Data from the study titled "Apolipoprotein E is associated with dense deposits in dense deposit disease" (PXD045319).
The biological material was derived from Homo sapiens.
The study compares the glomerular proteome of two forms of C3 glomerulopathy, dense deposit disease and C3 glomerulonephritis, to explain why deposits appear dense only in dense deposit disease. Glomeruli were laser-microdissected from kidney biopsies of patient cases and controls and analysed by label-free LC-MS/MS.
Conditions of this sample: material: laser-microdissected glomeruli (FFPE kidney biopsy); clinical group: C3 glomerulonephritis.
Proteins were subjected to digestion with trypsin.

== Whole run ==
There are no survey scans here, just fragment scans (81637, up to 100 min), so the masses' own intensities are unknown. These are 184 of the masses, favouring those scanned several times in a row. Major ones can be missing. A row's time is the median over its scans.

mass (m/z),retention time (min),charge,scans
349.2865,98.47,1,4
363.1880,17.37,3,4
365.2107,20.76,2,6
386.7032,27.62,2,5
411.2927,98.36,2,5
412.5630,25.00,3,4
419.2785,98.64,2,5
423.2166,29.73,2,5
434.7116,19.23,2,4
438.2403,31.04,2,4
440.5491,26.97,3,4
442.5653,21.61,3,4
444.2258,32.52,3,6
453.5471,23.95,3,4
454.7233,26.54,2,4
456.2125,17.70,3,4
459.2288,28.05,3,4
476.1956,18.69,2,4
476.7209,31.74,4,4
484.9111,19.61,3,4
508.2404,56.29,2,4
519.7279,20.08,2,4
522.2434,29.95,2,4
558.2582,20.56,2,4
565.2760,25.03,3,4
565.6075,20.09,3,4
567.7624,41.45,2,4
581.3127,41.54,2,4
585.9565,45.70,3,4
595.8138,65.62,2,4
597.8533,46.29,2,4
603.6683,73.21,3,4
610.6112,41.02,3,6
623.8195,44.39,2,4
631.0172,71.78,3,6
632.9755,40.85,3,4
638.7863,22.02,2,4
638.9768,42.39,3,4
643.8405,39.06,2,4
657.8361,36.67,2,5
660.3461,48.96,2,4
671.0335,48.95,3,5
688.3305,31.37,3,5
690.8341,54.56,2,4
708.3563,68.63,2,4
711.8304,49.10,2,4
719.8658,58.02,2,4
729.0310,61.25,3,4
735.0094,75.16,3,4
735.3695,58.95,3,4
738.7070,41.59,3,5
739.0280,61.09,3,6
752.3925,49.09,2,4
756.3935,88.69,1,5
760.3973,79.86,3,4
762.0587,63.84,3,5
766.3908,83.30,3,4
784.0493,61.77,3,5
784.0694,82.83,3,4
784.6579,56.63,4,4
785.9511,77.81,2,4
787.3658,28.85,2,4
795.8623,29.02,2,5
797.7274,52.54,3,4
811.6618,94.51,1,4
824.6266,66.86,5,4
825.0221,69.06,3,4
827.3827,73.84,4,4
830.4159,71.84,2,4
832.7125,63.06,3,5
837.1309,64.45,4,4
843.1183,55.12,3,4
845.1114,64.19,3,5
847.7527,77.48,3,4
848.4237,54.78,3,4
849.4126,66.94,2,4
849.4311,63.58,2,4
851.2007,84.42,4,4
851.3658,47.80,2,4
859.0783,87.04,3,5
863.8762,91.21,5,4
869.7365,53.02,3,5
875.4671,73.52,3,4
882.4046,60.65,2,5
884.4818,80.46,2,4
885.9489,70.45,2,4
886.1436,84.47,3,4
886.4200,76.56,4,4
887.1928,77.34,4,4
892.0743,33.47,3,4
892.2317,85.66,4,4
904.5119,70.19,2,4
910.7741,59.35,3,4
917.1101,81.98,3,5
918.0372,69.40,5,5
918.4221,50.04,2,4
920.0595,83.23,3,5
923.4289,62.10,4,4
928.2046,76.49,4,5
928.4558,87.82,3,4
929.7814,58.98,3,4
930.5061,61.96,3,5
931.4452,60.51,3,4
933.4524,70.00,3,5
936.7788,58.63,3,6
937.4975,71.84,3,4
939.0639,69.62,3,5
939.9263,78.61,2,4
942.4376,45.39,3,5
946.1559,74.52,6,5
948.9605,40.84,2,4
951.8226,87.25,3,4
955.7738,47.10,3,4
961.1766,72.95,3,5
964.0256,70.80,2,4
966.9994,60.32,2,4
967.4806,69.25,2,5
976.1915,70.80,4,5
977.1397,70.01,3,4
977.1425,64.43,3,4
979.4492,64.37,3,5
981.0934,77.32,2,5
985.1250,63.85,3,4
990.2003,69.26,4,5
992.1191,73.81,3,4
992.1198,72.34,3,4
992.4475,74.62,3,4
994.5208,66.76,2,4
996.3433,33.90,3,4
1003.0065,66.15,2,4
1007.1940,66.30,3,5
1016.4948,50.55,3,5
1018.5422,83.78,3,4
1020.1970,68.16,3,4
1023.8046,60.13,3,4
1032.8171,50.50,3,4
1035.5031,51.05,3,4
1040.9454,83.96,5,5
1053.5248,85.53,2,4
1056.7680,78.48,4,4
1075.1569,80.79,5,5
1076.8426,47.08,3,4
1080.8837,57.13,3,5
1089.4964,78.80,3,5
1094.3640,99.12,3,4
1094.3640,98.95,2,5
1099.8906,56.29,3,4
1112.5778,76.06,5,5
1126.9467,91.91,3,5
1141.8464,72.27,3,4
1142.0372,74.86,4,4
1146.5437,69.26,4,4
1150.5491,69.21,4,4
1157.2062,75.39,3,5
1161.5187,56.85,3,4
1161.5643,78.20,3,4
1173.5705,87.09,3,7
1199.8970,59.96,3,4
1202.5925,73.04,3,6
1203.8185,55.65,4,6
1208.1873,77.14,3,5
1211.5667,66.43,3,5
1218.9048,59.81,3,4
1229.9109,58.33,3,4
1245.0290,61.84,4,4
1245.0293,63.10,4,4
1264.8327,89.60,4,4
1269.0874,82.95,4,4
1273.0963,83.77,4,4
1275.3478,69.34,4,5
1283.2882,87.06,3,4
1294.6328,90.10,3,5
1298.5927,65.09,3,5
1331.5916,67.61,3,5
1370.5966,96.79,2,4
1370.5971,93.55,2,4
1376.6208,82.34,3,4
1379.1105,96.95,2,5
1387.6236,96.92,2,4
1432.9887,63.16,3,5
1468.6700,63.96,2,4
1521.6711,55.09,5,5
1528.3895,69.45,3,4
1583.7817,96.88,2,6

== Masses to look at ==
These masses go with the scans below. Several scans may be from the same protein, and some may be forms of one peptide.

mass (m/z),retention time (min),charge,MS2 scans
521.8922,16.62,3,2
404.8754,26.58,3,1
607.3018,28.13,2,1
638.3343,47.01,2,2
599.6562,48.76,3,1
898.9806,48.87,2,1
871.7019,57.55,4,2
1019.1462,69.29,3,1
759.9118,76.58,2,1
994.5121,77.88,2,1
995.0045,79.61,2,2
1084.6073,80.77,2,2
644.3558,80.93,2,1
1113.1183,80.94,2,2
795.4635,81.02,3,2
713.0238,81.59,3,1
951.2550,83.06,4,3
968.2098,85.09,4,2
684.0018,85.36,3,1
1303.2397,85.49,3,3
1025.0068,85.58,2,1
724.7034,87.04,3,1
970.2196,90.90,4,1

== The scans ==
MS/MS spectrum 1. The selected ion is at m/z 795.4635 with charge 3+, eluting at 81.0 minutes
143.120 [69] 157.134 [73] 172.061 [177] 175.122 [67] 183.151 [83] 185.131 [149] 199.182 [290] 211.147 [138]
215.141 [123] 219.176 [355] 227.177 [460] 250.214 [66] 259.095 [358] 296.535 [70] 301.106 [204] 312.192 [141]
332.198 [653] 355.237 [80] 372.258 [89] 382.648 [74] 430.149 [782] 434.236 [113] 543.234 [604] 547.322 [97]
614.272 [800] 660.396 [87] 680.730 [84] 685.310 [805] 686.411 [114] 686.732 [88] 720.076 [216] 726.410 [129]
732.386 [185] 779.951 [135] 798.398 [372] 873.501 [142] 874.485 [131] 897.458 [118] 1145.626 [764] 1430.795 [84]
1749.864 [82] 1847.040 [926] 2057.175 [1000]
Labelled peaks: 175.122 y1 +R, 434.236 y4 +AST, 547.322 y5 +L, 660.396 y6 +L, 1430.795 y12, 873.501 y15²⁺ +TLT, 1847.040 y16 +T, 2057.175 y18 +PI, 720.076 y19³⁺ +T, 227.177 b2 +LL, 199.182 a2, 312.192 int. LTP
Interpretation: LLTPITTLTSEQIQK(+57.02)LLASTR
Confidence in the match: less likely
Next best: LLTPITTLTSE(+57.02)QIQKLLASTR, less likely
Source protein: Collagen alpha-3(VI) chain (COL6A3, P12111), if the peptide is right

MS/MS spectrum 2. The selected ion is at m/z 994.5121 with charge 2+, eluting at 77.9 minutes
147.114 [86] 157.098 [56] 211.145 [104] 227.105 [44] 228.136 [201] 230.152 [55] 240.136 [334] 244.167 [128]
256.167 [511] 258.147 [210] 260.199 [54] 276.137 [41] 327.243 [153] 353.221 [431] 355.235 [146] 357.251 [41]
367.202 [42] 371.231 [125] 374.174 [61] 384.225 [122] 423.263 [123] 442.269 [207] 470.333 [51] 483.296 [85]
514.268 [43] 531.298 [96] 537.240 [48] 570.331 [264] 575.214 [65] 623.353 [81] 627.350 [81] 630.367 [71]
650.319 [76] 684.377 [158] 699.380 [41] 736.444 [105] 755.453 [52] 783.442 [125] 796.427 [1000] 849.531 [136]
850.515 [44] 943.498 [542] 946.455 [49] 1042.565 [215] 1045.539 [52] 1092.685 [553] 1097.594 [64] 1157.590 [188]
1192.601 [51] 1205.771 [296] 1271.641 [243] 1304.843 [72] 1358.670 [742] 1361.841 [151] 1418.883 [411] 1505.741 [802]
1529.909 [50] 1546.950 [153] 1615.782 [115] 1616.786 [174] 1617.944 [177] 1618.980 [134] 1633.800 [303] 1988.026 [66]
Labelled peaks: 147.114 y1 +K, 260.199 y2 +L, 423.263 y3 +Y, 570.331 y4 +F, 699.380 y5 +E, 796.427 y6 +P, 943.498 y7 +F, 1042.565 y8 +V, 1157.590 y9 +D, 1271.641 y10 +N, 1358.670 y11 +S, 1505.741 y12 +F, 1633.800 y13 +Q, 157.098 b2 +VG, 256.167 b3 +V, 355.235 b4 +V, 483.296 b5 +Q, 630.367 b6 +F, 1045.539 b10, 1192.601 b11 +F, 1615.782 y13-H2O, 1616.786 y13-NH3, 327.243 a4, 1988.026 parent, 227.105 int. PE, 228.136 int. VQ, 276.137 int. QF, 374.174 int. FPE, 384.225 int. GVVQ, 537.240 int. PEFY, 650.319 int. PEFYL
Interpretation: VGVVQFSNDVFPEFYLK
Confidence in the match: almost certain
Source protein: Collagen alpha-3(VI) chain (COL6A3, P12111)

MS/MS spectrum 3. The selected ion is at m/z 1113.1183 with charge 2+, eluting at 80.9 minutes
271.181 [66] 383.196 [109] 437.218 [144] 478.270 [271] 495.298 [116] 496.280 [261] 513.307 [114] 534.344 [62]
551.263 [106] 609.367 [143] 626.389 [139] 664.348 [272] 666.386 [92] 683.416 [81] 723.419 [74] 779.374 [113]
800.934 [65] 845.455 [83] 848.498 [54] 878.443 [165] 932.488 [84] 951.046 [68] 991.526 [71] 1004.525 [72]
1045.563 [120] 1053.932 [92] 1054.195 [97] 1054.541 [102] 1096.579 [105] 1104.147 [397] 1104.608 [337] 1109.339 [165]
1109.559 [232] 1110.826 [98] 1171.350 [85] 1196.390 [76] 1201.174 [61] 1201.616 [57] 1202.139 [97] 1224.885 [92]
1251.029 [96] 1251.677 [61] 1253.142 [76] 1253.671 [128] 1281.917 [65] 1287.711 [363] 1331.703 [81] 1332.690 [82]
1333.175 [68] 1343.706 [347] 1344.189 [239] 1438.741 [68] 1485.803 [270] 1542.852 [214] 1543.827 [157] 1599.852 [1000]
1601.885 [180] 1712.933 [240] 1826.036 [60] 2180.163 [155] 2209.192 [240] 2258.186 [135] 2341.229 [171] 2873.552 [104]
Labelled peaks: none made
Interpretation: unidentified

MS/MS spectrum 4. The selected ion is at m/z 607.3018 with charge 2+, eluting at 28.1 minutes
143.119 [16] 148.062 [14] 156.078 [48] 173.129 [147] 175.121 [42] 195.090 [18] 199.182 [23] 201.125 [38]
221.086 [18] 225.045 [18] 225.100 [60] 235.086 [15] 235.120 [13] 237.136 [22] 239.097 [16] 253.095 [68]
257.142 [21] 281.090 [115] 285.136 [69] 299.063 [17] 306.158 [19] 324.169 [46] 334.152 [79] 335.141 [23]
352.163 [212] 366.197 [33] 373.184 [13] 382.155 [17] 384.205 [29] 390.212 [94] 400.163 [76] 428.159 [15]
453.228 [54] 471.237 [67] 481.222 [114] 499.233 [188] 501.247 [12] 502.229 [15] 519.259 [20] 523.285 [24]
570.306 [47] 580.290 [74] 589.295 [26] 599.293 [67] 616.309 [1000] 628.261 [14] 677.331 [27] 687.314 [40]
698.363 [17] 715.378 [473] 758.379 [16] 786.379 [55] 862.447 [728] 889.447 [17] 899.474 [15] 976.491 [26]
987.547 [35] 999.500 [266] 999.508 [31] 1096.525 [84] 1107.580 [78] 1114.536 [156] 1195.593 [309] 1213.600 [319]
Labelled peaks: 175.121 y1 +R, 390.212 y4 +AGS, 519.259 y5 +E, 616.309 y6 +P, 715.378 y7 +V, 862.447 y8 +F, 999.500 y9 +H, 1114.536 y10 +N(+0.98), 352.163 b3 +VN(+0.98)H, 499.233 b4 +F, 373.184 y4-NH3, 501.247 y5-H2O, 502.229 y5-NH3, 1096.525 y10-H2O, 334.152 b3-H2O, 335.141 b3-NH3, 481.222 b4-H2O, 580.290 b5-H2O, 324.169 a3, 471.237 a4, 1213.600 parent, 225.100 int. N(+0.98)H-CO, 253.095 int. N(+0.98)H, 257.142 int. HF-CO, 285.136 int. HF, 384.205 int. HFV, 400.163 int. N(+0.98)HF
Interpretation: VN(+0.98)HFVPEAGSR
Confidence in the match: almost certain
Source protein: Collagen alpha-3(VI) chain (COL6A3, P12111)

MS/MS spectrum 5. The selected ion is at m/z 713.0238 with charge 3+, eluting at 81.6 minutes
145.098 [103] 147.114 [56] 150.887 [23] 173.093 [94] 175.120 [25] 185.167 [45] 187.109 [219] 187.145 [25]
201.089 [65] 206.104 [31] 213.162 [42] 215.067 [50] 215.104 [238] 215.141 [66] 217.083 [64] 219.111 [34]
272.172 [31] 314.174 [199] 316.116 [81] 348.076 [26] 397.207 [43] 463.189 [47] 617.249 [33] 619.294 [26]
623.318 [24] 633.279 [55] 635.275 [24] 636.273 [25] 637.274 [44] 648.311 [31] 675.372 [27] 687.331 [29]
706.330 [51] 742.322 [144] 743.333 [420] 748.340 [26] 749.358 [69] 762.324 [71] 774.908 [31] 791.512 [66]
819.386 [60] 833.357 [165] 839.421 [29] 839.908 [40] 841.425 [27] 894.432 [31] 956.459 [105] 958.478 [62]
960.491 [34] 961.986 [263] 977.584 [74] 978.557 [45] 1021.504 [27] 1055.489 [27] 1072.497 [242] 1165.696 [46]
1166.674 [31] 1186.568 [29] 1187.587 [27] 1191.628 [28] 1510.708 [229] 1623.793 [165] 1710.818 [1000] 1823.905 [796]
Labelled peaks: 175.120 y1 +R, 272.172 y2 +P, 633.279 y5 +SNC(+57.02), 762.324 y6 +E, 833.357 y7 +A, 706.330 y12²⁺, 1510.708 y13 +V, 1623.793 y14 +I, 1710.818 y15 +S, 1823.905 y16 +L, 961.986 y17²⁺ +V, 215.104 b2 +DV, 314.174 b3 +V, 1191.628 b11, 187.109 a2, 173.093 int. AE-CO, 185.167 int. VL-CO, 187.145 int. LT-CO, 201.089 int. AE, 213.162 int. VL, 215.141 int. LT, 217.083 int. ES
Interpretation: DVVLSIVNDLTIAESNC(+57.02)PR with a sodium ion in place of a proton (+21.982 Da) (unlocalised)
Confidence in the match: highly likely
Source protein: Collagen alpha-3(VI) chain (COL6A3, P12111)

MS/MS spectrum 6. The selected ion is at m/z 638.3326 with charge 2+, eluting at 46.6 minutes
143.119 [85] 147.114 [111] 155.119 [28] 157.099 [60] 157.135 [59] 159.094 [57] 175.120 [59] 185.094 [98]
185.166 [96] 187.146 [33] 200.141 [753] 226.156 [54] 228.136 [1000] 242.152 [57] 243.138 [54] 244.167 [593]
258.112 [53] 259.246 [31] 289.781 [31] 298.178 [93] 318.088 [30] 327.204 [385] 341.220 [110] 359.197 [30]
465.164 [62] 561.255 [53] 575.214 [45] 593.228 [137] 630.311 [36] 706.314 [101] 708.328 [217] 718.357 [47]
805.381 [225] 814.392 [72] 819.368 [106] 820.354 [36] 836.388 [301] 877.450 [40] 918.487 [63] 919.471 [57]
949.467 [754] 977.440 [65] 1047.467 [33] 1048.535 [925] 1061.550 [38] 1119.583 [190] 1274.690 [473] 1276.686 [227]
Labelled peaks: 147.114 y1 +K, 244.167 y2 +P, 359.197 y3 +D, 561.255 y5 +SD, 708.328 y6 +F, 836.388 y7 +Q, 949.467 y8 +I, 1048.535 y9 +V, 1119.583 y10 +A, 157.099 b1 +(+57.02)-V, 228.136 b2 +A, 327.204 b3 +V, 226.156 y2-H2O, 819.368 y7-NH3, 200.141 a2, 242.152 int. IQ, 341.220 int. VIQ, 465.164 int. FSDD
Interpretation: (+57.02)-VAVIQFSDDPK
Confidence in the match: highly likely
Source protein: Collagen alpha-3(VI) chain (COL6A3, P12111)

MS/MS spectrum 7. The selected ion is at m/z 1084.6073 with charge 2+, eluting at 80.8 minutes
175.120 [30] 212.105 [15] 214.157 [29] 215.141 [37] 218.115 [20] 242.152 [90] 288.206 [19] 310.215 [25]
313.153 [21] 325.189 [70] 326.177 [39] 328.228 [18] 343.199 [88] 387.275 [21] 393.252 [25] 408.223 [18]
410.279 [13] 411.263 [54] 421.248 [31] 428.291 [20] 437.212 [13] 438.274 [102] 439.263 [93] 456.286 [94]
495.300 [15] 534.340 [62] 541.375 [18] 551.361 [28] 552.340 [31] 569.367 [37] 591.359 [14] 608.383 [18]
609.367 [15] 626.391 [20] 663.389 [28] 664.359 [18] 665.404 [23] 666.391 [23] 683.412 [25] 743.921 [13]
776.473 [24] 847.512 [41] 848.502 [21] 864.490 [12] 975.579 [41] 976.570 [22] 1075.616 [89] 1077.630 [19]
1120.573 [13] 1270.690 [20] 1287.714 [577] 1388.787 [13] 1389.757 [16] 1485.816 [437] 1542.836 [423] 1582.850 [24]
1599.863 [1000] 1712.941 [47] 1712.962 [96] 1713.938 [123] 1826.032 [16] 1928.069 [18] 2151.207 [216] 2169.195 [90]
Labelled peaks: 175.120 y1 +R, 288.206 y2 +L, 387.275 y3 +V, 534.340 y4 +F, 663.389 y5 +E, 776.473 y6 +L, 847.512 y7 +A, 975.579 y9 +GA, 1287.714 y12 +PNT, 1485.816 y14 +PT, 1542.836 y15 +G, 1599.863 y16 +G, 1712.941 y17 +L, 1826.032 y18 +L, 242.152 b2 +QL, 343.199 b3 +T, 456.286 b4 +L, 569.367 b5 +L, 626.391 b6 +G, 683.412 b7 +G, 1270.690 y12-NH3, 1582.850 y16-NH3, 325.189 b3-H2O, 326.177 b3-NH3, 438.274 b4-H2O, 439.263 b4-NH3, 551.361 b5-H2O, 552.340 b5-NH3, 608.383 b6-H2O, 609.367 b6-NH3, 665.404 b7-H2O, 666.391 b7-NH3, 864.490 b9-NH3, 214.157 a2, 428.291 a4, 541.375 a5, 1075.616 parent-H2O²⁺, 212.105 int. PN, 215.141 int. LT, 310.215 int. LTL-H2O, 313.153 int. TPN, 328.228 int. LTL
Interpretation: QLTLLGGPTPNTGAALEFVLR
Confidence in the match: almost certain
Source protein: Collagen alpha-3(VI) chain (COL6A3, P12111)

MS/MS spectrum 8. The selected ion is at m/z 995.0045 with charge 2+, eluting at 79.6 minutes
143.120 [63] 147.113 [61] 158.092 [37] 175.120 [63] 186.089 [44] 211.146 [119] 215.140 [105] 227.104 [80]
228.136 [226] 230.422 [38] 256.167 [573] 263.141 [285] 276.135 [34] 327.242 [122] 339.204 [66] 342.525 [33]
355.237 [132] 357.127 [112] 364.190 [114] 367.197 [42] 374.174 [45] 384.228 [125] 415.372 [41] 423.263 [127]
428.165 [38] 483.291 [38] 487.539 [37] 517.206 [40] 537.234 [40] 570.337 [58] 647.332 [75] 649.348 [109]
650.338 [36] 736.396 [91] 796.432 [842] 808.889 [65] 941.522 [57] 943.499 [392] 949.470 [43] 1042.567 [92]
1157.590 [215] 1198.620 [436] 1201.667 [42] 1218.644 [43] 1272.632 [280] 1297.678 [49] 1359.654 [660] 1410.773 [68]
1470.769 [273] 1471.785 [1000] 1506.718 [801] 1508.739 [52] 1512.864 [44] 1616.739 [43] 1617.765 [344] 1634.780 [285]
Against scan 2, this peptide measures about 0.98 Da heavier. The peaks in common include scan 2's b5, y1, y3, y4, y6, y7, y8 and y9. Shifted by that mass: scan 2's y10 to 1272.632, y11 to 1359.654, y12 to 1506.718, y13 to 1634.780.
Labelled peaks: 147.113 y1 +K, 423.263 y3 +YL, 570.337 y4 +F, 796.432 y6 +PE, 943.499 y7 +F, 1042.567 y8 +V, 1157.590 y9 +D, 1272.632 y10 +N(+0.98), 1359.654 y11 +S, 1506.718 y12 +F, 1634.780 y13 +Q, 256.167 b3 +VGV, 355.237 b4 +V, 483.291 b5 +Q, 1617.765 y13-NH3, 808.889 y13-H2O²⁺, 327.242 a4, 227.104 int. PE, 228.136 int. VQ, 276.135 int. QF, 374.174 int. FPE, 384.228 int. GVVQ, 537.234 int. PEFY
Interpretation: VGVVQFSN(+0.98)DVFPEFYLK
Confidence in the match: almost certain
Source protein: Collagen alpha-3(VI) chain (COL6A3, P12111)

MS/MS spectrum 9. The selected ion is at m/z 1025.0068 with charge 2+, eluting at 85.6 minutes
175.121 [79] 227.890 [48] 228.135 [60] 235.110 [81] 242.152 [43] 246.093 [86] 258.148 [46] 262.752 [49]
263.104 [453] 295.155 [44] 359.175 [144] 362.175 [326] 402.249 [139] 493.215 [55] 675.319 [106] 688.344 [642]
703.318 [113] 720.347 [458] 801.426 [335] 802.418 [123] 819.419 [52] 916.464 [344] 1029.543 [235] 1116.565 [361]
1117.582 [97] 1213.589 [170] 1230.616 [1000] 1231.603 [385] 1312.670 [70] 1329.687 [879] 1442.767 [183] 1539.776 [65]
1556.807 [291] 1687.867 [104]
Labelled peaks: 175.121 y1 +R, 402.249 y3 +NI, 688.344 y6 +GND, 801.426 y7 +I, 916.464 y8 +D, 1029.543 y9 +L, 1116.565 y10 +S, 1230.616 y11 +N, 1329.687 y12 +V, 1442.767 y13 +L, 1556.807 y14 +N, 1687.867 y15 +M, 263.104 b2 +DF, 362.175 b3 +V, 493.215 b4 +M, 720.347 b6 +NL, 819.419 b7 +V, 1213.589 y11-NH3, 1312.670 y12-NH3, 1539.776 y14-NH3, 703.318 b6-NH3, 235.110 a2, 228.135 int. NL, 246.093 int. MN, 359.175 int. MNL
Interpretation: DFVMNLVNSLDIGNDNIR
Confidence in the match: almost certain
Source protein: Collagen alpha-3(VI) chain (COL6A3, P12111)

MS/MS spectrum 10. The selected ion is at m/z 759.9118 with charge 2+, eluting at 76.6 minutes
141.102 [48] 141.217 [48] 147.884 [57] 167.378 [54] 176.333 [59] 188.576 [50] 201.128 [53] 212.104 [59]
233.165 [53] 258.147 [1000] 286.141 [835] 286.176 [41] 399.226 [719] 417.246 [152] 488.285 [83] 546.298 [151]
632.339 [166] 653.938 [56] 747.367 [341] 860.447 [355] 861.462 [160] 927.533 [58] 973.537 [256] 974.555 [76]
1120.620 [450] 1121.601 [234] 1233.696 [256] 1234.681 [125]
Labelled peaks: 417.246 y4, 488.285 y5 +A, 632.339 y7 +GS, 747.367 y8 +D, 860.447 y9 +L, 973.537 y10 +L, 1233.696 y12 +IF, 286.141 b2 +(+57.02)-DI, 399.226 b3 +I, 546.298 b4 +F, 286.176 y3-NH3, 258.147 a2
Interpretation: (+57.02)-DIIFLLDGSANVGK
Confidence in the match: more likely than not
Source protein: Collagen alpha-3(VI) chain (COL6A3, P12111), if the peptide is right

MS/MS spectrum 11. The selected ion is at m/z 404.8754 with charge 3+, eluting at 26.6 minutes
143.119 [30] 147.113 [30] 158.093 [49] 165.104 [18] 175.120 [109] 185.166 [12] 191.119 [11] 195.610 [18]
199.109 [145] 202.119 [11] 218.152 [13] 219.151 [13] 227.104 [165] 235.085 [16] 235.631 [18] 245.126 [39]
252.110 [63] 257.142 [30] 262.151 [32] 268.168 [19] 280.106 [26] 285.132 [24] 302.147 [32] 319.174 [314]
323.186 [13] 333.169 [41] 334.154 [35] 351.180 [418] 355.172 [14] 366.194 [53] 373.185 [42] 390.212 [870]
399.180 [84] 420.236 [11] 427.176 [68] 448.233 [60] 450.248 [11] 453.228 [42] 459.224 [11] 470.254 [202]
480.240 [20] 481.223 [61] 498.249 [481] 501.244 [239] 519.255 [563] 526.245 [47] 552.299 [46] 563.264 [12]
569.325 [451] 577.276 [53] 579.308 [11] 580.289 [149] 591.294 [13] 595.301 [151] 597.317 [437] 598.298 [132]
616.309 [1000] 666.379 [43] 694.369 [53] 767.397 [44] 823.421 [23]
Compared with scan 4, the neutral mass is about 0.98 Da lighter. Shared peaks include that scan's y1, y4, y5 and y6. Moved by the same mass: scan 4's b3 to 351.180, b4 to 498.249.
Labelled peaks: 175.120 y1 +R, 262.151 y2 +S, 319.174 y3 +G, 390.212 y4 +A, 195.610 y4²⁺, 519.255 y5 +E, 616.309 y6 +P, 351.180 b3 +VNH, 498.249 b4 +F, 597.317 b5 +V, 694.369 b6 +P, 823.421 b7 +E, 158.093 y1-NH3, 245.126 y2-NH3, 302.147 y3-NH3, 373.185 y4-NH3, 501.244 y5-H2O, 598.298 y6-H2O, 333.169 b3-H2O, 334.154 b3-NH3, 480.240 b4-H2O, 481.223 b4-NH3, 579.308 b5-H2O, 580.289 b5-NH3, 323.186 a3, 470.254 a4, 569.325 a5, 666.379 a6, 199.109 int. PE-CO, 227.104 int. PE, 252.110 int. NH, 399.180 int. NHF
Interpretation: VNHFVPEAGSR
Confidence in the match: almost certain
Source protein: Collagen alpha-3(VI) chain (COL6A3, P12111)

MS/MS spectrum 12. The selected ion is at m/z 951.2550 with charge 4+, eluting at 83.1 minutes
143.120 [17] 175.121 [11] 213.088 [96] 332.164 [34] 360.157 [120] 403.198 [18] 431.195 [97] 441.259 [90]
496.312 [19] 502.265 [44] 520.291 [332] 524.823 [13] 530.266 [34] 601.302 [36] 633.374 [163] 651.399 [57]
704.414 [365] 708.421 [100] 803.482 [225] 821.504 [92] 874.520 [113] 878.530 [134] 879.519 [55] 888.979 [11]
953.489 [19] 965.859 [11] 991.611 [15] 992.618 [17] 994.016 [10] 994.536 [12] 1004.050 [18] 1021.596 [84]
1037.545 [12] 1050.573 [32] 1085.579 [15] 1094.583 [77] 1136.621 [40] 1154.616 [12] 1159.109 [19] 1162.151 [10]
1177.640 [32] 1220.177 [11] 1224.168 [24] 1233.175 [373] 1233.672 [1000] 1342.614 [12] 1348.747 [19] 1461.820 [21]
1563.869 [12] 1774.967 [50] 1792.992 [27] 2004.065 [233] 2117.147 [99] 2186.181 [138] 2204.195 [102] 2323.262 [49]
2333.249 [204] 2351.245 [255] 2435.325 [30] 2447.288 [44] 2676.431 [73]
Labelled peaks: none made
Interpretation: no peptide assigned

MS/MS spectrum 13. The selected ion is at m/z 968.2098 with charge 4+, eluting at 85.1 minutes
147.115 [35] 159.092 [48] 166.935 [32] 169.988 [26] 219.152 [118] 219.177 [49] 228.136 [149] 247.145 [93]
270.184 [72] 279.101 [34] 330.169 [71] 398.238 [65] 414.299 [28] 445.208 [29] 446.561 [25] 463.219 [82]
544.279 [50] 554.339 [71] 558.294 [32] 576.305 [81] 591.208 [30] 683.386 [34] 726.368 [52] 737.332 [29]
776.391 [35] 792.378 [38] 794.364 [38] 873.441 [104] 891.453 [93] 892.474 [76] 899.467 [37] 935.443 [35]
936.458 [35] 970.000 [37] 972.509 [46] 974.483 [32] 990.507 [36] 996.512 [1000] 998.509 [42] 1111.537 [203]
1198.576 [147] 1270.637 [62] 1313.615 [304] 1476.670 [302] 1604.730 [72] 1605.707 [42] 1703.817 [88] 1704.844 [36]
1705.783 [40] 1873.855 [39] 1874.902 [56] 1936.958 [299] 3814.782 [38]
Labelled peaks: 147.115 y1 +K, 554.339 y4 +FFL, 683.386 y5 +E, 899.467 y7 +TD, 996.512 y8 +P, 1111.537 y9 +D, 1198.576 y10 +S, 1313.615 y11 +N(+0.98), 1476.670 y12 +Y, 1604.730 y13 +Q, 1703.817 y14 +V, 1873.855 y16 +GL, 247.145 b2 +FV, 463.219 b4 +SE, 576.305 b5 +I, 891.453 b8 +VDT, 990.507 b9 +V, 794.364 y13-NH3²⁺, 445.208 b4-H2O, 558.294 b5-H2O, 873.441 b8-H2O, 972.509 b9-H2O, 219.152 a2, 228.136 int. QV, 270.184 int. VGL, 279.101 int. YN(+0.98), 330.169 int. SEI
Interpretation: FVSEIVDTVYEDGDSIQVGLVQYN(+0.98)SDPTDEFFLK
Confidence in the match: highly likely
Source protein: Collagen alpha-3(VI) chain (COL6A3, P12111)

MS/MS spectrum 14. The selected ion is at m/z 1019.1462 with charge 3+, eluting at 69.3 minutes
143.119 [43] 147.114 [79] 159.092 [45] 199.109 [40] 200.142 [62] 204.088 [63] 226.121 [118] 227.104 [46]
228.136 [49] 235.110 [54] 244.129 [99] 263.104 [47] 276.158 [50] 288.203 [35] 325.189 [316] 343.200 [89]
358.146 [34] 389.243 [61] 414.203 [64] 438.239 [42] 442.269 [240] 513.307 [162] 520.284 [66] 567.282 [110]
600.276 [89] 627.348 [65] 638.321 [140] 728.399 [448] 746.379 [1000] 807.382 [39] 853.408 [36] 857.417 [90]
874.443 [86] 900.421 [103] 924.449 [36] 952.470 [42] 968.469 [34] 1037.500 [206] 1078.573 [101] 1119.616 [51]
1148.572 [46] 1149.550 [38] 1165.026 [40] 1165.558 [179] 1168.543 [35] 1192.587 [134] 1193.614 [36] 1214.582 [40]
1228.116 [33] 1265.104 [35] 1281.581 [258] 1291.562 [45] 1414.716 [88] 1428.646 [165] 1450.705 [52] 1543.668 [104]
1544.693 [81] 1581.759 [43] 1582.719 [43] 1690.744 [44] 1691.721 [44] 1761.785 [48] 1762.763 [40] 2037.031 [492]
Labelled peaks: 147.114 y1 +K, 276.158 y2 +E, 389.243 y3 +L, 520.284 y4 +M, 746.379 y6 +PE, 874.443 y7 +Q, 1037.500 y8 +Y, 1281.581 y10 +DE, 1428.646 y11 +F, 1543.668 y12 +D, 1690.744 y13 +F, 1761.785 y14 +A, 244.129 b2 +(+57.02)-VS, 343.200 b3 +V, 442.269 b4 +V, 513.307 b5 +A, 627.348 b6 +N, 728.399 b7 +T, 857.417 y7-NH3, 226.121 b2-H2O, 325.189 b3-H2O, 199.109 int. TP, 227.104 int. PE, 235.110 int. FD-CO, 263.104 int. FD, 358.146 int. PEM, 438.239 int. PSGPV, 567.282 int. PSGPVE, 600.276 int. PEMLE
Interpretation: (+57.02)-VSVVANTPSGPVEAFDFDEYQPEMLEK
Confidence in the match: more likely than not
Source protein: Collagen alpha-3(VI) chain (COL6A3, P12111), if the peptide is right

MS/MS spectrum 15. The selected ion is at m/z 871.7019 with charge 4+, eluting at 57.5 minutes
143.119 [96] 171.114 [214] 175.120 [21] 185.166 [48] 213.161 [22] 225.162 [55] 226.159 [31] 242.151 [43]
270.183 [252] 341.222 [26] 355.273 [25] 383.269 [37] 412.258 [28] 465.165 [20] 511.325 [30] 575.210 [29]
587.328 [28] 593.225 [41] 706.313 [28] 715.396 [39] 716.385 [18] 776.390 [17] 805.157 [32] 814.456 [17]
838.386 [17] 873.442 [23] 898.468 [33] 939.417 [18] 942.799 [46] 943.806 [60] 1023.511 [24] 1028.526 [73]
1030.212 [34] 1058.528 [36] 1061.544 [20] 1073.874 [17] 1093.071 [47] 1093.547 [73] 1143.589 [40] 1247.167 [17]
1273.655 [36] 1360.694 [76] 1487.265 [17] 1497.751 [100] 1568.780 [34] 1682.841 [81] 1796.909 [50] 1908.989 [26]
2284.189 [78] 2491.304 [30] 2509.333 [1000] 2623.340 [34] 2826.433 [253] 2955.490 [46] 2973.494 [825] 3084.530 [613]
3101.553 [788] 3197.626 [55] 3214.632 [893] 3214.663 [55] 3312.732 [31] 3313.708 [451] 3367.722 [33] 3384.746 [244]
Labelled peaks: 175.120 y1 +R, 587.328 y5, 715.396 y6 +Q, 814.456 y7 +V, 1058.528 y9 +DE, 1273.655 y11 +SK, 1360.694 y12 +S, 1497.751 y13 +H, 1568.780 y14 +A, 1682.841 y15 +N, 898.468 y16²⁺ +L, 1908.989 y17 +L, 1028.526 y18²⁺ +F, 1093.071 y19²⁺ +E, 2284.189 y20 +V, 2509.333 y22 +PK, 2826.433 y25 +SDD, 942.799 y25³⁺, 2973.494 y26 +F, 1487.265 y26²⁺, 3101.553 y27 +Q, 3214.632 y28 +I, 3313.708 y29 +V, 3384.746 y30 +A, 171.114 b2 +VA, 270.183 b3 +V, 383.269 b4 +I, 511.325 b5 +Q, 776.390 y14-NH3²⁺, 2491.304 y22-H2O, 2955.490 y26-H2O, 3084.530 y27-NH3, 3197.626 y28-NH3, 3367.722 y30-NH3, 143.119 a2, 355.273 a4, 185.166 int. VI-CO, 213.161 int. VI, 242.151 int. IQ, 341.222 int. VIQ, 412.258 int. AVIQ, 465.165 int. FSDD
Interpretation: VAVIQFSDDPKVEFLLNAHSSKDEVQNAVQR
Confidence in the match: almost certain
Source protein: Collagen alpha-3(VI) chain (COL6A3, P12111)

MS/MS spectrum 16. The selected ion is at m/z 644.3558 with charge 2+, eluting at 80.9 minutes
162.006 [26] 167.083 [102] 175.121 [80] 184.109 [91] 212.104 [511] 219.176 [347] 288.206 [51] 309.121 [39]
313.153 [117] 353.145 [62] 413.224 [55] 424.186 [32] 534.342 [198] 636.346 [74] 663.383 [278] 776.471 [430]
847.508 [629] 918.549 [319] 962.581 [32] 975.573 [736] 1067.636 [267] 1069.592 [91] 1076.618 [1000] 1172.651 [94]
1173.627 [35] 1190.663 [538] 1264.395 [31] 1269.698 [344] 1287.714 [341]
Against scan 7, this peptide measures about 880.50 Da lighter. Shared peaks include that scan's y1, y2, y4, y5, y6, y7 and y9.
Labelled peaks: 175.121 y1 +R, 288.206 y2 +L, 534.342 y4 +FV, 663.383 y5 +E, 776.471 y6 +L, 847.508 y7 +A, 918.549 y8 +A, 975.573 y9 +G, 1076.618 y10 +T, 1190.663 y11 +N, 212.104 b2 +PN, 313.153 b3 +T, 1172.651 y11-H2O, 1173.627 y11-NH3, 353.145 b4-NH3, 424.186 b5-NH3, 184.109 a2, 1287.714 parent
Interpretation: PNTGAALEFVLR
Confidence in the match: almost certain
Source protein: Collagen alpha-3(VI) chain (COL6A3, P12111)

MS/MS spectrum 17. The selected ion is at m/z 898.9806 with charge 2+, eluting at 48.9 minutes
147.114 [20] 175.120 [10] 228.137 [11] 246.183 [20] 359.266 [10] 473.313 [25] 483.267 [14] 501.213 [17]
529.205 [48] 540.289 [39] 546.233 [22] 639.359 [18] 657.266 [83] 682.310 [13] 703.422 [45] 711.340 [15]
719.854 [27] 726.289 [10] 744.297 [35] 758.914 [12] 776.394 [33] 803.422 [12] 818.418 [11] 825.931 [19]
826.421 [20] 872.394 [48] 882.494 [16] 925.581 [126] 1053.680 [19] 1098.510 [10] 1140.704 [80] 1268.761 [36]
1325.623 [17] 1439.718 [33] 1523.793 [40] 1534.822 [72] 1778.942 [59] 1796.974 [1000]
Labelled peaks: 147.114 y1 +K, 246.183 y2 +V, 359.266 y3 +L, 473.313 y4 +N, 925.581 y8, 1053.680 y9 +K, 1140.704 y10 +S, 1268.761 y11 +Q, 703.422 y12²⁺ +H, 529.205 b4, 657.266 b5 +Q, 744.297 b6 +S, 872.394 b7 +K, 719.854 b12²⁺, 776.394 b13²⁺ +L, 825.931 b14²⁺ +V, 726.289 b6-H2O, 711.340 b12-NH3²⁺, 501.213 a4
Interpretation: FDEHQSKPEILNLVK
Confidence in the match: almost certain
Source protein: Collagen alpha-3(VI) chain (COL6A3, P12111)

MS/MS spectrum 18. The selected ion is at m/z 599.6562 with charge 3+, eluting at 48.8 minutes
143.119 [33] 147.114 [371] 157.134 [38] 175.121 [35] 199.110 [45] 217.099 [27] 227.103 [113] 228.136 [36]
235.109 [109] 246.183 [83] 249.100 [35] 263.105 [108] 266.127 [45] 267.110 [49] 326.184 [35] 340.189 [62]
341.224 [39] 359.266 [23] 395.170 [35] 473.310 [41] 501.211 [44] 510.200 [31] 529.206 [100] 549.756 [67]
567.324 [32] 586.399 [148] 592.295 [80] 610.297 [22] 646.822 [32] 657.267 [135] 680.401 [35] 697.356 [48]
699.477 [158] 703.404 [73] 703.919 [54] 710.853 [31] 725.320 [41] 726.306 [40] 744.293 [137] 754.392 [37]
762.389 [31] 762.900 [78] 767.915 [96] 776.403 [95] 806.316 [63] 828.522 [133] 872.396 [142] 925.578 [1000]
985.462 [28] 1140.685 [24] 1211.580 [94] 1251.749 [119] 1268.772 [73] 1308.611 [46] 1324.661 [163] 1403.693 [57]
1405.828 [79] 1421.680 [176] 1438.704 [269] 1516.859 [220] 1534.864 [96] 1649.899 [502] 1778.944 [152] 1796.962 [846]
The same neutral mass as scan 17, in a different charge state and at about the same time. The peaks in common include scan 17's b13²⁺, y1, y2, y3, y4, y8, y10 and y11.
Labelled peaks: 147.114 y1 +K, 246.183 y2 +V, 359.266 y3 +L, 473.310 y4 +N, 586.399 y5 +L, 699.477 y6 +I, 828.522 y7 +E, 925.578 y8 +P, 1140.685 y10 +SK, 1268.772 y11 +Q, 1405.828 y12 +H, 703.404 y12²⁺, 1534.864 y13 +E, 1649.899 y14 +D, 263.105 b2 +FD, 529.206 b4 +EH, 657.267 b5 +Q, 744.293 b6 +S, 872.396 b7 +K, 549.756 b9²⁺ +PE, 1211.580 b10 +I, 1324.661 b11 +L, 1438.704 b12 +N, 776.403 b13²⁺ +L, 1251.749 y11-NH3, 1516.859 y13-H2O, 1421.680 b12-NH3, 710.853 b12-H2O²⁺, 235.109 a2, 501.211 a4, 1796.962 parent, 199.110 int. PE-CO, 227.103 int. PE, 228.136 int. LN, 249.100 int. EH-H2O, 266.127 int. HQ, 267.110 int. EH, 340.189 int. PEI, 395.170 int. EHQ, 510.200 int. DEHQ, 680.401 int. PEILNL
Interpretation: FDEHQSKPEILNLVK
Confidence in the match: almost certain
Source protein: Collagen alpha-3(VI) chain (COL6A3, P12111)

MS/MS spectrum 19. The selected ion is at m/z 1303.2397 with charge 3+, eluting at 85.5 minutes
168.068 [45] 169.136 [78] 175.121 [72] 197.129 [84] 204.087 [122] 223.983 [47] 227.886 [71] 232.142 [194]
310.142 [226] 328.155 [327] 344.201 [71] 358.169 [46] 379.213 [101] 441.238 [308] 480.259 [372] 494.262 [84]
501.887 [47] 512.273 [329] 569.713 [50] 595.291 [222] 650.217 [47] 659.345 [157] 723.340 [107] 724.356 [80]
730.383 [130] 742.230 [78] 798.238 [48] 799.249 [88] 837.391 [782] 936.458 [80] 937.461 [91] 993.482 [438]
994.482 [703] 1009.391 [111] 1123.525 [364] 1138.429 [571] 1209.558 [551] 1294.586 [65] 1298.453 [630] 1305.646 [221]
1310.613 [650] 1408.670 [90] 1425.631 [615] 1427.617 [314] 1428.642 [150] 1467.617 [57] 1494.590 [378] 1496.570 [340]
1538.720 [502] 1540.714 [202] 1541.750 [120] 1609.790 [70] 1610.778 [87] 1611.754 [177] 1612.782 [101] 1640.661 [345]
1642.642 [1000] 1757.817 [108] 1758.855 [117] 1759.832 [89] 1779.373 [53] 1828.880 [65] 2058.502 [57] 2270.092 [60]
Labelled peaks: 175.121 y1 +R, 232.142 y2 +G, 379.213 y3 +F, 480.259 y4 +T, 595.291 y5 +D, 723.340 y6 +Q, 837.391 y7 +N, 936.458 y8 +V, 993.482 y9 +G, 1209.558 y11 +SE, 1310.613 y12 +T, 1425.631 y13 +D, 1538.720 y14 +L, 798.238 b6, 1640.661 b13, 310.142 int. PTE-H2O, 328.155 int. PTE, 344.201 int. PVF, 441.238 int. PTEL, 512.273 int. PTELA, 659.345 int. PTELAF, 937.461 y8 isotope
Interpretation: C(+57.02)PC(+57.02)C(+57.02)YGPLEC(+57.02)PVFPTELAFALDTSEGVNQDTFGR
Confidence in the match: highly likely
Source protein: Collagen alpha-3(VI) chain (COL6A3, P12111)

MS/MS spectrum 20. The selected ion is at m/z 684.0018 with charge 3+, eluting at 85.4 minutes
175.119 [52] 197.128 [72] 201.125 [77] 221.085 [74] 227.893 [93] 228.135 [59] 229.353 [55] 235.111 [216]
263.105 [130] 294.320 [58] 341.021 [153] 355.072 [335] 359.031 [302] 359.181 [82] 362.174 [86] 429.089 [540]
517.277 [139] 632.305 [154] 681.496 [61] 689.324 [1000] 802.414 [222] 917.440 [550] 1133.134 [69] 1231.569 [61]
Against scan 9, this peptide measures about 0.98 Da heavier. Shared peaks include scan 9's b2, b3 and y1. Shifted by that mass: that scan's y6 to 689.324, y7 to 802.414, y8 to 917.440.
Labelled peaks: 175.119 y1 +R, 517.277 y4 +DNI, 632.305 y5 +N(+0.98), 689.324 y6 +G, 802.414 y7 +I, 917.440 y8 +D, 263.105 b2 +DF, 362.174 b3 +V, 1231.569 b11-NH3, 235.111 a2, 201.125 int. SL, 228.135 int. NL
Interpretation: DFVMNLVNSLDIGN(+0.98)DNIR
Confidence in the match: highly likely
Source protein: Collagen alpha-3(VI) chain (COL6A3, P12111)

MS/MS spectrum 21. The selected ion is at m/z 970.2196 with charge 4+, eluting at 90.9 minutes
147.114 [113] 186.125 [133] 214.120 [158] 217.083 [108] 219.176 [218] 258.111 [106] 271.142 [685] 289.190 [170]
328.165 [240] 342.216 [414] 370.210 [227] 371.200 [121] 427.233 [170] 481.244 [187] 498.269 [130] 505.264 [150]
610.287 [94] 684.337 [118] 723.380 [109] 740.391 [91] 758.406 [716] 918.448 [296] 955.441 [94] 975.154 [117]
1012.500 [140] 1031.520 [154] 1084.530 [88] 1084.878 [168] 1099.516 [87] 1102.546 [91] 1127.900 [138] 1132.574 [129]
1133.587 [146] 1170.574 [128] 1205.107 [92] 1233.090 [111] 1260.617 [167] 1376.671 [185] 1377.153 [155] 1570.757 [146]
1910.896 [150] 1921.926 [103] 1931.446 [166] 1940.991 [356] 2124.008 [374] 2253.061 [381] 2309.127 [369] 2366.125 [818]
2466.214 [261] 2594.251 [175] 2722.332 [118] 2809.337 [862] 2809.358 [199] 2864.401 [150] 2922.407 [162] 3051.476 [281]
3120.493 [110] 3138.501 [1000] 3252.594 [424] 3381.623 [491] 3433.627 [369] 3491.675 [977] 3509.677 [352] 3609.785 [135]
Labelled peaks: 147.114 y1 +K, 289.190 y3 +AA, 505.264 y5 +TD, 758.406 y8 +PGV, 918.448 y9 +C(+57.02), 1031.520 y10 +L, 1132.574 y11 +T, 955.441 y17²⁺, 2124.008 y19 +TL, 2253.061 y20 +E, 2366.125 y21 +L, 1233.090 y22²⁺ +V, 2722.332 y24 +EQ, 2809.337 y25 +S, 2922.407 y26 +L, 3051.476 y27 +E, 3138.501 y28 +S, 1084.530 y29³⁺ +L, 271.142 b3 +VGN, 370.210 b4 +V, 498.269 b5 +Q, 740.391 b7 +EL, 3120.493 b27, 371.200 y8-NH3²⁺, 3491.675 y31-NH3, 481.244 b5-NH3, 610.287 b6-NH3, 723.380 b7-NH3, 1102.546 b20-NH3²⁺, 342.216 a4, 186.125 int. NV-CO, 214.120 int. NV, 217.083 int. SE, 258.111 int. QE, 1133.587 y11 isotope
Interpretation: VGNVQELSELSEQVLETLHDAMH(+57.02)ETLC(+57.02)PGVTDAAK
Confidence in the match: less likely
Next best: VGNVQELSELSEQVLETLH(+57.02)DAMHETLC(+57.02)PGVTDAAK, less likely
Source protein: Collagen alpha-3(VI) chain (COL6A3, P12111), if the peptide is right

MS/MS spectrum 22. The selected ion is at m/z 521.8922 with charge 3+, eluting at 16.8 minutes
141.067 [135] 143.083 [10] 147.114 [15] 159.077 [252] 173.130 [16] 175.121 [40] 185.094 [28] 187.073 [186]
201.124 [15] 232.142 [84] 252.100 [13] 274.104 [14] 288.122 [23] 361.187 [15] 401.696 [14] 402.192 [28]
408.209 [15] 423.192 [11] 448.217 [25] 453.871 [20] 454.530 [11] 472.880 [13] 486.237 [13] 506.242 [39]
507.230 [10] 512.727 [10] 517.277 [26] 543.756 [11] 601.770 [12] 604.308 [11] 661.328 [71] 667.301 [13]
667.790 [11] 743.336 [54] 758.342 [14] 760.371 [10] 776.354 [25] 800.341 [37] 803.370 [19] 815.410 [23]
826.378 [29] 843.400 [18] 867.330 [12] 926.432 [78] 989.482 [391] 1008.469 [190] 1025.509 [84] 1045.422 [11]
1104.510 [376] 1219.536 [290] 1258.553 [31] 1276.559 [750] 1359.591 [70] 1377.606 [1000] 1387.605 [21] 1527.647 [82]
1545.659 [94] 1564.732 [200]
Labelled peaks: 175.121 y1 +R, 232.142 y2 +G, 361.187 y3 +E, 448.217 y4 +S, 604.308 y6 +VG, 661.328 y7 +G, 776.354 y8 +D, 989.482 y10 +GR, 1104.510 y11 +D, 1219.536 y12 +D, 1276.559 y13 +G, 1377.606 y14 +T, 187.073 b2 +GE, 288.122 b3 +T, 758.342 y8-H2O, 486.237 y10-H2O²⁺, 543.756 y11-H2O²⁺, 1258.553 y13-H2O, 1359.591 y14-H2O, 159.077 a2, 274.104 int. TGD
Interpretation: GETGDDGRDGVGSEGR
Confidence in the match: almost certain
Source protein: Collagen alpha-3(VI) chain (COL6A3, P12111)

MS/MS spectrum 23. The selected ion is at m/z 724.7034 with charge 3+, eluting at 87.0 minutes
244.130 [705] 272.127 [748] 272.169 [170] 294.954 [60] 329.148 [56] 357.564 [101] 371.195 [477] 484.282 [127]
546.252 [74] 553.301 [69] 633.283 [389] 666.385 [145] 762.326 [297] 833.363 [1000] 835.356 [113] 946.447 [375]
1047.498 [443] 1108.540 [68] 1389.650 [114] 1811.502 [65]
Against scan 5, this peptide measures about 35.04 Da heavier. The peaks in common include scan 5's y5, y6 and y7.
Labelled peaks: 546.252 y4, 633.283 y5 +S, 762.326 y6 +E, 833.363 y7 +A, 946.447 y8 +I, 1047.498 y9 +T, 1389.650 y12 +NDL, 272.127 b2 +(+57.02)-DV, 371.195 b3 +V, 484.282 b4 +L, 553.301 b5-H2O, 666.385 b6-H2O, 244.130 a2, 329.148 int. VND
Interpretation: (+57.02)-DVVLSIVNDLTIAESNC(+57.02)PR
Confidence in the match: more likely than not
Source protein: Collagen alpha-3(VI) chain (COL6A3, P12111), if the peptide is right

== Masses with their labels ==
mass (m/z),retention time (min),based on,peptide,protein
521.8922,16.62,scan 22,GETGDDGRDGVGSEGR,COL6A3
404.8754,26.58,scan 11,VNHFVPEAGSR,COL6A3
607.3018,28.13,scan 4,VN(+0.98)HFVPEAGSR,COL6A3
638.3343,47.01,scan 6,(+57.02)-VAVIQFSDDPK,COL6A3
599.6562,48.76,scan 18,FDEHQSKPEILNLVK,COL6A3
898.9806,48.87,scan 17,FDEHQSKPEILNLVK,COL6A3
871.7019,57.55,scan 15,VAVIQFSDDPKVEFLLNAHSSKDEVQNAVQR,COL6A3
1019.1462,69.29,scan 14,(+57.02)-VSVVANTPSGPVEAFDFDEYQPEMLEK (uncertain),"COL6A3, if the peptide is right"
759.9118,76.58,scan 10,(+57.02)-DIIFLLDGSANVGK (uncertain),"COL6A3, if the peptide is right"
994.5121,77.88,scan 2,VGVVQFSNDVFPEFYLK,COL6A3
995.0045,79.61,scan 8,VGVVQFSN(+0.98)DVFPEFYLK,COL6A3
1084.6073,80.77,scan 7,QLTLLGGPTPNTGAALEFVLR,COL6A3
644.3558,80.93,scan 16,PNTGAALEFVLR,COL6A3
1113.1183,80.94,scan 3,unknown,-
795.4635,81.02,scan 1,LLTPITTLTSEQIQK(+57.02)LLASTR (only a guess),"COL6A3, if the peptide is right"
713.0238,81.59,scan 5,DVVLSIVNDLTIAESNC(+57.02)PR + a sodium ion in place of a proton (+21.982 Da) (site open),COL6A3
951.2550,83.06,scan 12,unknown,-
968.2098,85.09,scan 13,FVSEIVDTVYEDGDSIQVGLVQYN(+0.98)SDPTDEFFLK,COL6A3
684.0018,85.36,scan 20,DFVMNLVNSLDIGN(+0.98)DNIR,COL6A3
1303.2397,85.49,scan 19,C(+57.02)PC(+57.02)C(+57.02)YGPLEC(+57.02)PVFPTELAFALDTSEGVNQDTFGR,COL6A3
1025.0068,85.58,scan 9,DFVMNLVNSLDIGNDNIR,COL6A3
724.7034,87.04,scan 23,(+57.02)-DVVLSIVNDLTIAESNC(+57.02)PR (uncertain),"COL6A3, if the peptide is right"
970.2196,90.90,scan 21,VGNVQELSELSEQVLETLHDAMH(+57.02)ETLC(+57.02)PGVTDAAK (only a guess),"COL6A3, if the peptide is right"

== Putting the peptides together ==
- Scans 2, 4, 5, 6, 7, 8, 9, 11, 13, 15, 16, 17, 18, 19, 20 and 22: 12 peptides of Collagen alpha-3(VI) chain (COL6A3, P12111). These scans cover residues 660-677, 890-904, 1097-1117, 1271-1301, 1475-1491, 1661-1694, 1728-1738, 2291-2306, 2387-2420 and 2423-2441 of its 3177 residues. Scans 1, 10, 14, 21 and 23 may belong here too.